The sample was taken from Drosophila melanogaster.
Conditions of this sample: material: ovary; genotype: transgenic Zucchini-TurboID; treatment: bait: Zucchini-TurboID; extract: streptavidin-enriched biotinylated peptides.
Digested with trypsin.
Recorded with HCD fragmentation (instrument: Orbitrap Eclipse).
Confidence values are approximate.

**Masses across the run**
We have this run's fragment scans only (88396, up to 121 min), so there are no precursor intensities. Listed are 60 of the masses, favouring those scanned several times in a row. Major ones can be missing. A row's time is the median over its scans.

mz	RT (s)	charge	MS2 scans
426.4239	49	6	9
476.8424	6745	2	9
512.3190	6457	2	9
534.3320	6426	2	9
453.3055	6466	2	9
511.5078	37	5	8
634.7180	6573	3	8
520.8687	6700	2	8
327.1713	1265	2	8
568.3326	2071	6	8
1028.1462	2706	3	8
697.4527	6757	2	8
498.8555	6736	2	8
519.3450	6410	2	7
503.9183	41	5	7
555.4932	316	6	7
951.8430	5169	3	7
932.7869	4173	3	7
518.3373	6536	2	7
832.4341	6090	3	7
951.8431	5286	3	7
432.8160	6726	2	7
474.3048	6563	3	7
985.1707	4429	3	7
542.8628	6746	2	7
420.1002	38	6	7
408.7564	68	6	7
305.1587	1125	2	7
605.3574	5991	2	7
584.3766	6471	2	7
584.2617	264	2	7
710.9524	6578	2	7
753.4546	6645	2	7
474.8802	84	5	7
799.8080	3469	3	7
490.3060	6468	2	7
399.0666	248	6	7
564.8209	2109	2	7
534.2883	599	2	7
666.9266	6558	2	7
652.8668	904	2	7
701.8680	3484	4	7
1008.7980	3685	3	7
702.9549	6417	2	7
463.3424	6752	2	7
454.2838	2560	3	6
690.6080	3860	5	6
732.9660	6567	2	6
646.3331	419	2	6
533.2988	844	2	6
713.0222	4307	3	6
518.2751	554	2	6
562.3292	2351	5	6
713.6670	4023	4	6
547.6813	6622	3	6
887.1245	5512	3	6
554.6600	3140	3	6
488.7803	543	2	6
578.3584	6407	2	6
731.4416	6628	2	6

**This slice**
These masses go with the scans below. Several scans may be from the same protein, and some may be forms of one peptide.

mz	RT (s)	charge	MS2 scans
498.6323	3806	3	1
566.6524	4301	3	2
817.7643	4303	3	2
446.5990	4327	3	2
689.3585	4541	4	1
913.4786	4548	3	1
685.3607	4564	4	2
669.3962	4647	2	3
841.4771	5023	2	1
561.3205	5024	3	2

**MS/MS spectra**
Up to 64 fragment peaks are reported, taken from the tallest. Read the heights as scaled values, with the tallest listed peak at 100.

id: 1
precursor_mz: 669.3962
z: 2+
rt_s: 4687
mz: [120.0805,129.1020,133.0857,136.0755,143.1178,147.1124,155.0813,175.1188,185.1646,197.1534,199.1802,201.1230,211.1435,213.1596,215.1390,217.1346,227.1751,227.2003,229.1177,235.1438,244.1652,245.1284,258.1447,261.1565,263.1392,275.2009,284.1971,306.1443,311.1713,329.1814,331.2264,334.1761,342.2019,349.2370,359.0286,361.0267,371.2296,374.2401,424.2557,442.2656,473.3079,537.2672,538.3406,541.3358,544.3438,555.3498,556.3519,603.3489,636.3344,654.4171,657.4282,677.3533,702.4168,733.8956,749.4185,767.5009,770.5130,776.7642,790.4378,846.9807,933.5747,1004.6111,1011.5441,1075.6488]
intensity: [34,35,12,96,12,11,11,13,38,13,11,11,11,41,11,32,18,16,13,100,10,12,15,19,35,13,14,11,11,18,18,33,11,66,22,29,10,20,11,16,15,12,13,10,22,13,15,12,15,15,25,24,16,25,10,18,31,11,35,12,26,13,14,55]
Rank 1: YVAAYLLAVLGGK, very strong, 99%
Source protein: Large ribosomal subunit protein P2 (RpLP2, P05389)
Labelled peaks: 129.1020: y1-H2O; 136.0755: imm(Y); 147.1124: y1; 235.1438: a2; 245.1284: b2-H2O; 261.1565: y3; 263.1392: b2; 284.1971: int LAV; 306.1443: int AAY; 334.1761: b3; 374.2401: y4; 473.3079: y5; 544.3438: y6; 657.4282: y7; 770.5130: y8; 933.5747: y9; 1004.6111: y10; 1075.6488: y11

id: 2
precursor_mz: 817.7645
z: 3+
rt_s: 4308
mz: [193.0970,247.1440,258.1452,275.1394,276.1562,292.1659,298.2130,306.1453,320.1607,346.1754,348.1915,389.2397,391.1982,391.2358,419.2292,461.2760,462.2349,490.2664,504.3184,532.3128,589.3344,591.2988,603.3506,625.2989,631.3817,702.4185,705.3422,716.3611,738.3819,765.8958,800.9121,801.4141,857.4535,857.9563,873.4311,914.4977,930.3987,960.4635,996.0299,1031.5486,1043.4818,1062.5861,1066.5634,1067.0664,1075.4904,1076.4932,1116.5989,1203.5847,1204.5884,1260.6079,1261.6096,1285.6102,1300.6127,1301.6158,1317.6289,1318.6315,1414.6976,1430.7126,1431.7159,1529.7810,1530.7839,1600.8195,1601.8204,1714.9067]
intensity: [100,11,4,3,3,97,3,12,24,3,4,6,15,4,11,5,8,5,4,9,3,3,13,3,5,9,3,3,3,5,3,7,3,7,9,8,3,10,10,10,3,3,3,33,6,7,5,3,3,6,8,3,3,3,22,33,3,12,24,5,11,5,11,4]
Rank 1: (cam)-YVAAYLLAVLGGKDSPANSDLEK, moderate, 70%; else something unlisted, very weak, 30%
Source protein: Large ribosomal subunit protein P2 (RpLP2, P05389), if the peptide is right
Labelled peaks: 193.0970: a1; 258.1452: y2-H2O; 276.1562: y2; 292.1659: a2; 298.2130: int LLA; 306.1453: int AAY; 320.1607: b2; 348.1915: int AYL; 389.2397: y3; 391.1982: b3; 419.2292: int AAYL; 461.2760: int AYLL; 462.2349: b4; 591.2988: y5; 625.2989: b5; 705.3422: y6; 738.3819: b6; 800.9121: y16++; 857.4535: y17++; 873.4311: y8; 960.4635: y9; 1066.5634: y21++; 1075.4904: y10; 1076.4932: y10 M+1; 1203.5847: y11; 1204.5884: y11 M+1; 1260.6079: y12; 1261.6096: y12 M+1; 1300.6127: y13-NH3; 1301.6158: y13-NH3 M+1; 1317.6289: y13; 1318.6315: y13 M+1; 1430.7126: y14; 1529.7810: y15; 1600.8195: y16

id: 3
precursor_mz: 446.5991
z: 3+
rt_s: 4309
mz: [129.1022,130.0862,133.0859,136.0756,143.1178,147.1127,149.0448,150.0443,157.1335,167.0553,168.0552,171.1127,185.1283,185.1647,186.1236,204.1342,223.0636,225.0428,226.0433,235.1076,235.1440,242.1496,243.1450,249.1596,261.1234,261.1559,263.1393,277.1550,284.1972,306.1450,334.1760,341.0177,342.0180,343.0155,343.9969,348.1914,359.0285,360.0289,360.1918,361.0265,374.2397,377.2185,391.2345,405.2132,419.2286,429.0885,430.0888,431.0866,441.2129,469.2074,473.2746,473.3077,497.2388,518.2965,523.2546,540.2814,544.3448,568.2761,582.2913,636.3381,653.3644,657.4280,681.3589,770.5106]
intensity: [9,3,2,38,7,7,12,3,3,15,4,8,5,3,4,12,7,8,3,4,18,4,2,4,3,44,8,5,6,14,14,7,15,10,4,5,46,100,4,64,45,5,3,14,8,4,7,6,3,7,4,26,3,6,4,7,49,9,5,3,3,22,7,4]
Same neutral mass as scan 1, at another charge, but 6 min earlier. The peaks in common include that scan's b3, y1, y3, y4, y5, y6, y7 and y8.
Rank 1: YVAAYLLAVLGGK, very strong, 99%
Source protein: Large ribosomal subunit protein P2 (RpLP2, P05389)
Labelled peaks: 129.1022: y1-H2O; 130.0862: y1-NH3; 136.0756: imm(Y); 143.1178: int VA-CO; 147.1127: y1; 157.1335: int LA-CO; 171.1127: int VA; 185.1283: int LA; 186.1236: y2-H2O; 204.1342: y2; 235.1076: int AY; 235.1440: a2; 242.1496: int VAA; 243.1450: y3-H2O; 249.1596: int YL-CO; 261.1559: y3; 263.1393: b2; 277.1550: int YL; 284.1972: int LAV; 306.1450: int AAY; 334.1760: b3; 348.1914: int AYL; 374.2397: y4; 377.2185: a4; 405.2132: b4; 419.2286: int AAYL; 473.3077: y5; 540.2814: a5; 544.3448: y6; 568.2761: b5; 653.3644: a6; 657.4280: y7; 681.3589: b6; 770.5106: y8

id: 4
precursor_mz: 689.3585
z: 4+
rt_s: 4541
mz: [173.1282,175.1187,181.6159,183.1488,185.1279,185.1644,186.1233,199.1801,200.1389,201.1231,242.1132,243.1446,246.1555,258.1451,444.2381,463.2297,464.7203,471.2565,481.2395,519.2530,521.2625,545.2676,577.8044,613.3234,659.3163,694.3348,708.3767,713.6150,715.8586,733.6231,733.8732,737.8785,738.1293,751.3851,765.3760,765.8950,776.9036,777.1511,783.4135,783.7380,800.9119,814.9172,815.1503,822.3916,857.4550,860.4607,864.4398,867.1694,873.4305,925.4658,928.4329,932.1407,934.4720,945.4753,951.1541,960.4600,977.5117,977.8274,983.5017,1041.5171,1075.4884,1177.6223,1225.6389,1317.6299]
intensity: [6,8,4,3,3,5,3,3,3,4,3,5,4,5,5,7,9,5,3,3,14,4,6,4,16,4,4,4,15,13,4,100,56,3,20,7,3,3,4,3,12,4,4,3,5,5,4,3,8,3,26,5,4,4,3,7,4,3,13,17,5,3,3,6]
Rank 1: (cam)-M(ox)RYVAAYLLAVLGGKDSPANSDLEK, very weak, 25%; else something unlisted, moderate, 75%
Source protein: Large ribosomal subunit protein P2 (RpLP2, P05389), if the peptide is right
Labelled peaks: 243.1446: int GGK; 258.1451: y2-H2O; 464.7203: b7++; 521.2625: b8++; 577.8044: b9++; 613.3234: b10++; 659.3163: y13++; 694.3348: b5; 715.8586: y14++; 765.3760: b6; 800.9119: y16++; 857.4550: y17++; 864.4398: b7-CH4SO; 873.4305: y8; 928.4329: b7; 960.4600: y9; 1041.5171: b8; 1075.4884: y10; 1225.6389: b10; 1317.6299: y13

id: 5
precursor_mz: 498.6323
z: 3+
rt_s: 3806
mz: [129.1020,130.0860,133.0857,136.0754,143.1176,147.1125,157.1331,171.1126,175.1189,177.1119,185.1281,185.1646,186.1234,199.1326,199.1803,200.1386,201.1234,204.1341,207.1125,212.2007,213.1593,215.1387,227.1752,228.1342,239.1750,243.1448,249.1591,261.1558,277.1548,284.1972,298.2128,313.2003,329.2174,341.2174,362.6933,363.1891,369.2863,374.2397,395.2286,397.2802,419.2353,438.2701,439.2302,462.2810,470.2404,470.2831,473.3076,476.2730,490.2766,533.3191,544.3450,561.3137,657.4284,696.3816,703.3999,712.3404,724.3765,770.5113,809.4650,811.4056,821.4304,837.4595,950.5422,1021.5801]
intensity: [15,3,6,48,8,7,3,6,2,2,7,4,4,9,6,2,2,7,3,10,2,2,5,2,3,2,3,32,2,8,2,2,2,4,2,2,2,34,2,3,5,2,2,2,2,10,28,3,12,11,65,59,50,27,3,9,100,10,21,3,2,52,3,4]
Against scan 1, the neutral mass is about 156.10 Da heavier. Recurring here: scan 1's y1, y3, y4, y5, y6, y7 and y8. Shifted by that mass: that scan's b2 to 419.2353 (b3 here), b3 to 490.2766 (b4 here).
Rank 1: RYVAAYLLAVLGGK, very strong, 99%
Source protein: Large ribosomal subunit protein P2 (RpLP2, P05389)
Labelled peaks: 129.1020: y1-H2O; 130.0860: y1-NH3; 136.0754: imm(Y); 143.1176: int VA-CO; 147.1125: y1; 157.1331: int LA-CO; 171.1126: int VA; 185.1281: int LA; 185.1646: int VL-CO; 186.1234: y2-H2O; 199.1803: int LL-CO; 204.1341: y2; 213.1593: int VL; 227.1752: int LL; 228.1342: int LGG; 243.1448: y3-H2O; 249.1591: int YL-CO; 261.1558: y3; 277.1548: int YL; 284.1972: int LAV; 298.2128: int LLA; 329.2174: y7++; 341.2174: int AVLG; 362.6933: b6++; 374.2397: y4; 397.2802: int LLAV; 419.2353: b3; 462.2810: a4; 473.3076: y5; 490.2766: b4; 533.3191: a5; 544.3450: y6; 561.3137: b5; 657.4284: y7; 696.3816: a6; 724.3765: b6; 770.5113: y8; 809.4650: a7; 837.4595: b7; 950.5422: b8; 1021.5801: b9

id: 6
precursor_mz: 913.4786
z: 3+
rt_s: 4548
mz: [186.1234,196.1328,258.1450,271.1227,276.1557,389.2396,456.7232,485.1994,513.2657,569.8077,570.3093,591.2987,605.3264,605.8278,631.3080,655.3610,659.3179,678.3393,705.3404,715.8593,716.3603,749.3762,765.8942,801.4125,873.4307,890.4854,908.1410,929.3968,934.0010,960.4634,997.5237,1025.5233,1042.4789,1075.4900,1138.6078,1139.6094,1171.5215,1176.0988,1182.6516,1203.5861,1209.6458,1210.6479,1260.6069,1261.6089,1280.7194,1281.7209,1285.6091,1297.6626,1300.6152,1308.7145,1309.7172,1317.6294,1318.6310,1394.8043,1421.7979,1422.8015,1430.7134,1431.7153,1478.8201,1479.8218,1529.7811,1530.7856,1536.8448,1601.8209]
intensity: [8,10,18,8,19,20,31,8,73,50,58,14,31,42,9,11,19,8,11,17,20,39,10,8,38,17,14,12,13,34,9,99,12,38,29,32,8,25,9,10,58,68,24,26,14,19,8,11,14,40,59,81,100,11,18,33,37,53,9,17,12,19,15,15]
Rank 1: (cam)-MRYVAAYLLAVLGGKDSPANSDLEK, very weak, 20%; else M(cam)RYVAAYLLAVLGGKDSPANSDLEK, very weak, 5%; else something unlisted, moderate, 75%
Source protein: Large ribosomal subunit protein P2 (RpLP2, P05389), if the peptide is right
Labelled peaks (best match): 186.1234: int GK; 258.1450: y2-H2O; 276.1557: y2; 389.2396: y3; 456.7232: b7++; 485.1994: int PANSD; 513.2657: b8++; 569.8077: b9++; 570.3093: b9++ M+1; 591.2987: y5; 605.3264: b10++; 605.8278: b10++ M+1; 659.3179: y13++; 678.3393: b5; 705.3404: y6; 715.8593: y14++; 716.3603: y14++ M+1; 749.3762: b6; 873.4307: y8; 960.4634: y9; 997.5237: a8; 1025.5233: b8; 1075.4900: y10; 1138.6078: b9; 1139.6094: b9 M+1; 1203.5861: y11; 1209.6458: b10; 1210.6479: b10 M+1; 1260.6069: y12; 1261.6089: y12 M+1; 1280.7194: a11; 1281.7209: a11 M+1; 1308.7145: b11; 1309.7172: b11 M+1; 1317.6294: y13; 1318.6310: y13 M+1; 1421.7979: b12; 1430.7134: y14; 1431.7153: y14 M+1; 1478.8201: b13; 1529.7811: y15; 1530.7856: y15 M+1

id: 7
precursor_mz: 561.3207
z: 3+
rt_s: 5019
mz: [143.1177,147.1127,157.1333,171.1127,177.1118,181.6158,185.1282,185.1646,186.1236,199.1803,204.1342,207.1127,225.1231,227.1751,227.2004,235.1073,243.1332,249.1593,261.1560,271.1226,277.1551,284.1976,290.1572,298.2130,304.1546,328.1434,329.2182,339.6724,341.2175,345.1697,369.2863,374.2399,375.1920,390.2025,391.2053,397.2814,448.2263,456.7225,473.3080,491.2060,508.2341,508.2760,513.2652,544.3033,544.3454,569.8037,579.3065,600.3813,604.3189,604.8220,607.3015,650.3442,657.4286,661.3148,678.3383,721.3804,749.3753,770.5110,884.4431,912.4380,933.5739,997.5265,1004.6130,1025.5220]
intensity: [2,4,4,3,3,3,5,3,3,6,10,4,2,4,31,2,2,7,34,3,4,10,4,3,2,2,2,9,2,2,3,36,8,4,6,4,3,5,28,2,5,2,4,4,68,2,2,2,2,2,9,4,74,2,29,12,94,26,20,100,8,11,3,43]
Relative to scan 5, this peptide measures about 188.07 Da heavier. Shared peaks include that scan's y2, y3, y4, y5, y6, y7, y7++ and y8. Shifted by that mass, divided by the ion's charge: that scan's b3 to 607.3015 (b4 here), b4 to 678.3383 (b5 here), b5 to 749.3753 (b6 here), b6 to 912.4380 (b7 here), b6++ to 456.7225 (b7++ here).
Rank 1: (cam)-MRYVAAYLLAVLGGK, moderate, 70%; else something unlisted, very weak, 30%
Source protein: Large ribosomal subunit protein P2 (RpLP2, P05389), if the peptide is right
Labelled peaks: 143.1177: int VA-CO; 147.1127: y1; 157.1333: int LA-CO; 171.1127: int VA; 185.1282: int LA; 186.1236: y2-H2O; 199.1803: int LL-CO; 204.1342: y2; 207.1127: int AY-CO; 227.1751: int LL; 235.1073: int AY; 249.1593: int YL-CO; 261.1560: y3; 277.1551: int YL; 284.1976: int LAV; 298.2130: int LLA; 304.1546: b4++; 328.1434: b2-NH3; 329.2182: y7++; 339.6724: b5++; 341.2175: int AVLG; 345.1697: b2; 374.2399: y4; 375.1920: b6++; 397.2814: int LLAV; 456.7225: b7++; 473.3080: y5; 491.2060: b3-NH3; 508.2341: b3; 513.2652: b8++; 544.3454: y6; 569.8037: b9++; 579.3065: a4; 607.3015: b4; 650.3442: a5; 657.4286: y7; 661.3148: b5-NH3; 678.3383: b5; 721.3804: a6; 749.3753: b6; 770.5110: y8; 884.4431: a7; 912.4380: b7; 933.5739: y9; 997.5265: a8; 1004.6130: y10; 1025.5220: b8

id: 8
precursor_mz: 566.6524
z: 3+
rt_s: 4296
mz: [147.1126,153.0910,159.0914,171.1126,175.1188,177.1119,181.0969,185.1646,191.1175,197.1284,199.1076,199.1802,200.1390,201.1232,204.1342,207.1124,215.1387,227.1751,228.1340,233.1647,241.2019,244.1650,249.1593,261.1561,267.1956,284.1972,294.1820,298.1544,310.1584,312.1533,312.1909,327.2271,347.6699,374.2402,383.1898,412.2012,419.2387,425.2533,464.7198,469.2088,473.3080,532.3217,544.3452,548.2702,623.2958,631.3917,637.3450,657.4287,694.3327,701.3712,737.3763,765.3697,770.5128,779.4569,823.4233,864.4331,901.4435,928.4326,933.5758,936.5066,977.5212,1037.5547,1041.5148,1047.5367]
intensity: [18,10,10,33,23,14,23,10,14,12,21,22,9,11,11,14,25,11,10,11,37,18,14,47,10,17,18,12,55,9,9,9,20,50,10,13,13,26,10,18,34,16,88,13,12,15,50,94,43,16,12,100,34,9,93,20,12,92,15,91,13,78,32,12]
Relative to scan 5, the neutral mass is about 204.06 Da heavier. Recurring here: that scan's y1, y2, y3, y4, y5, y6, y7 and y8. Moved by the same mass, divided by the ion's charge: that scan's b3 to 623.2958 (b4 here), b4 to 694.3327 (b5 here), b5 to 765.3697 (b6 here), b6 to 928.4326 (b7 here), b6++ to 464.7198 (b7++ here).
Rank 1: (cam)-M(ox)RYVAAYLLAVLGGK, weak, 60%; else something unlisted, weak, 40%
Source protein: Large ribosomal subunit protein P2 (RpLP2, P05389), if the peptide is right
Labelled peaks: 147.1126: y1; 171.1126: int VA; 199.1802: int LL-CO; 204.1342: y2; 227.1751: int LL; 228.1340: int LGG; 261.1561: y3; 284.1972: int LAV; 312.1533: b4++; 347.6699: b5++; 374.2402: y4; 383.1898: b6++; 419.2387: int RYV; 464.7198: b7++; 473.3080: y5; 544.3452: y6; 623.2958: b4; 657.4287: y7; 694.3327: b5; 701.3712: b6-CH4SO; 737.3763: a6; 765.3697: b6; 770.5128: y8; 864.4331: b7-CH4SO; 928.4326: b7; 933.5758: y9; 977.5212: b8-CH4SO; 1041.5148: b8

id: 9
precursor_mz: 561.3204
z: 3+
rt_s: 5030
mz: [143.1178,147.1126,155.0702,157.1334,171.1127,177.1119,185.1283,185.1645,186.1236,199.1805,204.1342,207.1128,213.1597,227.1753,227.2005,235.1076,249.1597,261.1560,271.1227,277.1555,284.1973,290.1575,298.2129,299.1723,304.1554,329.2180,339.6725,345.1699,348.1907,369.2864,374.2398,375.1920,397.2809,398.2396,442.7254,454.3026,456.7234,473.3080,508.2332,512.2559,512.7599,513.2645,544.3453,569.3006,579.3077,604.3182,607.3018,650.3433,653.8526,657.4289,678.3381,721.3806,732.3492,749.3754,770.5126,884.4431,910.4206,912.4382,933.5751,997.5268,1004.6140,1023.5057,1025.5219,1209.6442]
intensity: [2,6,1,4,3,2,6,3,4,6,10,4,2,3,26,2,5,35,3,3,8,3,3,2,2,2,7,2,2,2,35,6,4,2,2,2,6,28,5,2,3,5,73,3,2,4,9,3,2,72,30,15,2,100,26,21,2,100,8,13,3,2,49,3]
Relative to scan 5, the neutral mass is about 188.06 Da heavier. Shared peaks include that scan's y2, y3, y4, y5, y6, y7, y7++ and y8. Moved by the same mass, divided by the ion's charge: scan 5's b3 to 607.3018 (b4 here), b4 to 678.3381 (b5 here), b5 to 749.3754 (b6 here), b6 to 912.4382 (b7 here), b6++ to 456.7234 (b7++ here).
Rank 1: (cam)-MRYVAAYLLAVLGGK, weak, 55%; else M(cam)RYVAAYLLAVLGGK, very weak, 10%; else something unlisted, very weak, 35%
Source protein: Large ribosomal subunit protein P2 (RpLP2, P05389), if the peptide is right
Labelled peaks (best match): 143.1178: int VA-CO; 147.1126: y1; 157.1334: int LA-CO; 171.1127: int VA; 185.1283: int LA; 185.1645: int VL-CO; 186.1236: y2-H2O; 199.1805: int LL-CO; 204.1342: y2; 207.1128: int AY-CO; 213.1597: int VL; 227.1753: int LL; 235.1076: int AY; 249.1597: int YL-CO; 261.1560: y3; 277.1555: int YL; 284.1973: int LAV; 298.2129: int LLA; 304.1554: b4++; 329.2180: y7++; 339.6725: b5++; 345.1699: b2; 348.1907: int AYL; 374.2398: y4; 375.1920: b6++; 397.2809: int LLAV; 456.7234: b7++; 473.3080: y5; 508.2332: b3; 513.2645: b8++; 544.3453: y6; 579.3077: a4; 607.3018: b4; 650.3433: a5; 657.4289: y7; 678.3381: b5; 721.3806: a6; 732.3492: b6-NH3; 749.3754: b6; 770.5126: y8; 884.4431: a7; 912.4382: b7; 933.5751: y9; 997.5268: a8; 1004.6140: y10; 1025.5219: b8; 1209.6442: b10

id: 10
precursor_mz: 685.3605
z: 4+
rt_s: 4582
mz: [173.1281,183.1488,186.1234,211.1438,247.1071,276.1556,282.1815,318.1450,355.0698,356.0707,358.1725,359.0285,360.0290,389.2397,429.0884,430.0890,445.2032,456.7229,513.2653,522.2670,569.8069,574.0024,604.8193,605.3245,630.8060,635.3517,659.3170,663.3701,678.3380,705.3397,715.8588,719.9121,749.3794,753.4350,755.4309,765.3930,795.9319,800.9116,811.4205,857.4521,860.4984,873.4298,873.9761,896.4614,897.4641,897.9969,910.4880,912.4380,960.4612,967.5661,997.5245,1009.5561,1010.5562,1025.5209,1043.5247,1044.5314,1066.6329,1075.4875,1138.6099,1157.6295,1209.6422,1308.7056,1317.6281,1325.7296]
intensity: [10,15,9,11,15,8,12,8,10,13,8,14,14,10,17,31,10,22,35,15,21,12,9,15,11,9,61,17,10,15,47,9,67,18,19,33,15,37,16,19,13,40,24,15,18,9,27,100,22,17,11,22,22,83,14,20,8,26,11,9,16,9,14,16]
Rank 1: M(cam)RYVAAYLLAVLGGKDSPANSDLEK, very weak, 30%; else (cam)-MRYVAAYLLAVLGGKDSPANSDLEK, very weak, 5%; else something unlisted, moderate, 65%
Source protein: Large ribosomal subunit protein P2 (RpLP2, P05389), if the peptide is right
Labelled peaks (best match): 186.1234: int GK; 276.1556: y2; 358.1725: int GGKD; 389.2397: y3; 456.7229: b7++; 513.2653: b8++; 569.8069: b9++; 605.3245: b10++; 630.8060: y12++; 659.3170: y13++; 678.3380: b5; 705.3397: y6; 715.8588: y14++; 749.3794: b6; 765.3930: y15++; 800.9116: y16++; 857.4521: y17++; 873.4298: y8; 912.4380: b7; 960.4612: y9; 997.5245: a8; 1025.5209: b8; 1075.4875: y10; 1138.6099: b9; 1209.6422: b10; 1308.7056: b11; 1317.6281: y13

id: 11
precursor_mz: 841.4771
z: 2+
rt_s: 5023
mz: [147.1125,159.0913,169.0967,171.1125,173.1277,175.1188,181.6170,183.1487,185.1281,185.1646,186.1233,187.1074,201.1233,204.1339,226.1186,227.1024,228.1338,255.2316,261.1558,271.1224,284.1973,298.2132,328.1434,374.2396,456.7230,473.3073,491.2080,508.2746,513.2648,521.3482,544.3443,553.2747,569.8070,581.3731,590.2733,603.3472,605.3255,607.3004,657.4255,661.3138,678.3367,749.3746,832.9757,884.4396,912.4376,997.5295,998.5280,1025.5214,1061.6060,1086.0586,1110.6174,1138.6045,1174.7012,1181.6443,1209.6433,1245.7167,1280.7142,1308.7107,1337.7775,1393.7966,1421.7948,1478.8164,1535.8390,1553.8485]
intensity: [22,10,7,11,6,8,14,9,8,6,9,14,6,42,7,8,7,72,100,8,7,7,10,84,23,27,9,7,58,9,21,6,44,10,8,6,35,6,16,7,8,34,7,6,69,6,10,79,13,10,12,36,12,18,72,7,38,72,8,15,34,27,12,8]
Relative to scan 5, this peptide measures about 188.06 Da heavier. Shared peaks include scan 5's y1, y2, y3, y4, y5, y6 and y7. Moved by the same mass, divided by the ion's charge: that scan's b3 to 607.3004 (b4 here), b4 to 678.3367 (b5 here), b5 to 749.3746 (b6 here), b6 to 912.4376 (b7 here), b6++ to 456.7230 (b7++ here).
Rank 1: (cam)-MRYVAAYLLAVLGGK, weak, 50%; else M(cam)RYVAAYLLAVLGGK, very weak, 10%; else something unlisted, weak, 40%
Source protein: Large ribosomal subunit protein P2 (RpLP2, P05389), if the peptide is right
Labelled peaks (best match): 147.1125: y1; 171.1125: int VA; 185.1281: int LA; 186.1233: y2-H2O; 187.1074: y2-NH3; 204.1339: y2; 228.1338: int LGG; 261.1558: y3; 284.1973: int LAV; 298.2132: int LLA; 328.1434: b2-NH3; 374.2396: y4; 456.7230: b7++; 473.3073: y5; 491.2080: b3-NH3; 513.2648: b8++; 544.3443: y6; 569.8070: b9++; 590.2733: b4-NH3; 605.3255: b10++; 607.3004: b4; 657.4255: y7; 661.3138: b5-NH3; 678.3367: b5; 749.3746: b6; 884.4396: a7; 912.4376: b7; 997.5295: a8; 1025.5214: b8; 1110.6174: a9; 1138.6045: b9; 1181.6443: a10; 1209.6433: b10; 1280.7142: a11; 1308.7107: b11; 1337.7775: y13; 1393.7966: a12; 1421.7948: b12; 1478.8164: b13; 1535.8390: b14

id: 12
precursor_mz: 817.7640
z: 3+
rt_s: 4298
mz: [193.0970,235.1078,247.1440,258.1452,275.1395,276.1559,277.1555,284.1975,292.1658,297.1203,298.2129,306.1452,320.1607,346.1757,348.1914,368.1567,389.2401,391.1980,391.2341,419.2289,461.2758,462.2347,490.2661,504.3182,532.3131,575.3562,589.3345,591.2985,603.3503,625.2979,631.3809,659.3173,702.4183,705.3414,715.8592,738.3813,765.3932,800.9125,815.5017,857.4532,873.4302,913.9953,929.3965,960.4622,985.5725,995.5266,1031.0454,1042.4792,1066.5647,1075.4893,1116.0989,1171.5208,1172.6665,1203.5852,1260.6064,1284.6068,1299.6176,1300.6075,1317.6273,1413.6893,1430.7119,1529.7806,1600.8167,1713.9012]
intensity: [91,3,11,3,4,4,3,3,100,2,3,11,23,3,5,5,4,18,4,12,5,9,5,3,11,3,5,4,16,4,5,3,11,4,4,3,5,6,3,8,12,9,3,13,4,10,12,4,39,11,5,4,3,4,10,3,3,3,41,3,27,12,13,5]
Rank 1: (cam)-YVAAYLLAVLGGKDSPANSDLEK, moderate, 65%; else something unlisted, very weak, 35%
Source protein: Large ribosomal subunit protein P2 (RpLP2, P05389), if the peptide is right
Labelled peaks: 193.0970: a1; 235.1078: int AY; 258.1452: y2-H2O; 276.1559: y2; 277.1555: int YL; 284.1975: int LAV; 292.1658: a2; 298.2129: int LLA; 306.1452: int AAY; 320.1607: b2; 348.1914: int AYL; 389.2401: y3; 391.1980: b3; 419.2289: int AAYL; 461.2758: int AYLL; 462.2347: b4; 591.2985: y5; 625.2979: b5; 659.3173: y13++; 705.3414: y6; 715.8592: y14++; 738.3813: b6; 765.3932: y15++; 800.9125: y16++; 857.4532: y17++; 873.4302: y8; 913.9953: y18++; 960.4622: y9; 995.5266: y19++; 1031.0454: y20++; 1066.5647: y21++; 1075.4893: y10; 1116.0989: y22++; 1203.5852: y11; 1260.6064: y12; 1299.6176: y13-H2O; 1300.6075: y13-NH3; 1317.6273: y13; 1413.6893: y14-NH3; 1430.7119: y14; 1529.7806: y15; 1600.8167: y16; 1713.9012: y17

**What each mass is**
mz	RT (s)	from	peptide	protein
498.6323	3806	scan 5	RYVAAYLLAVLGGK	RpLP2
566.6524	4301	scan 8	(cam)-M(ox)RYVAAYLLAVLGGK (uncertain)	RpLP2, if the peptide is right
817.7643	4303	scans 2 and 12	(cam)-YVAAYLLAVLGGKDSPANSDLEK (uncertain)	RpLP2, if the peptide is right
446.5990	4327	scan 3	YVAAYLLAVLGGK	RpLP2
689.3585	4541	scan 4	(cam)-M(ox)RYVAAYLLAVLGGKDSPANSDLEK (only a guess)	RpLP2, if the peptide is right
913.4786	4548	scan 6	(cam)-MRYVAAYLLAVLGGKDSPANSDLEK (only a guess)	RpLP2, if the peptide is right
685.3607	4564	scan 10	M(cam)RYVAAYLLAVLGGKDSPANSDLEK (only a guess)	RpLP2, if the peptide is right
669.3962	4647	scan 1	YVAAYLLAVLGGK	RpLP2
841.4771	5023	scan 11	(cam)-MRYVAAYLLAVLGGK (uncertain)	RpLP2, if the peptide is right
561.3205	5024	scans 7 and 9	(cam)-MRYVAAYLLAVLGGK (uncertain)	RpLP2, if the peptide is right

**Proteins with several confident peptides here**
- Scans 1, 3 and 5: 2 peptides of Large ribosomal subunit protein P2 (RpLP2, P05389). These scans cover residues 2-15 of its 113 residues. Scans 2, 4, 6, 7, 8, 9, 10, 11 and 12 may belong here too.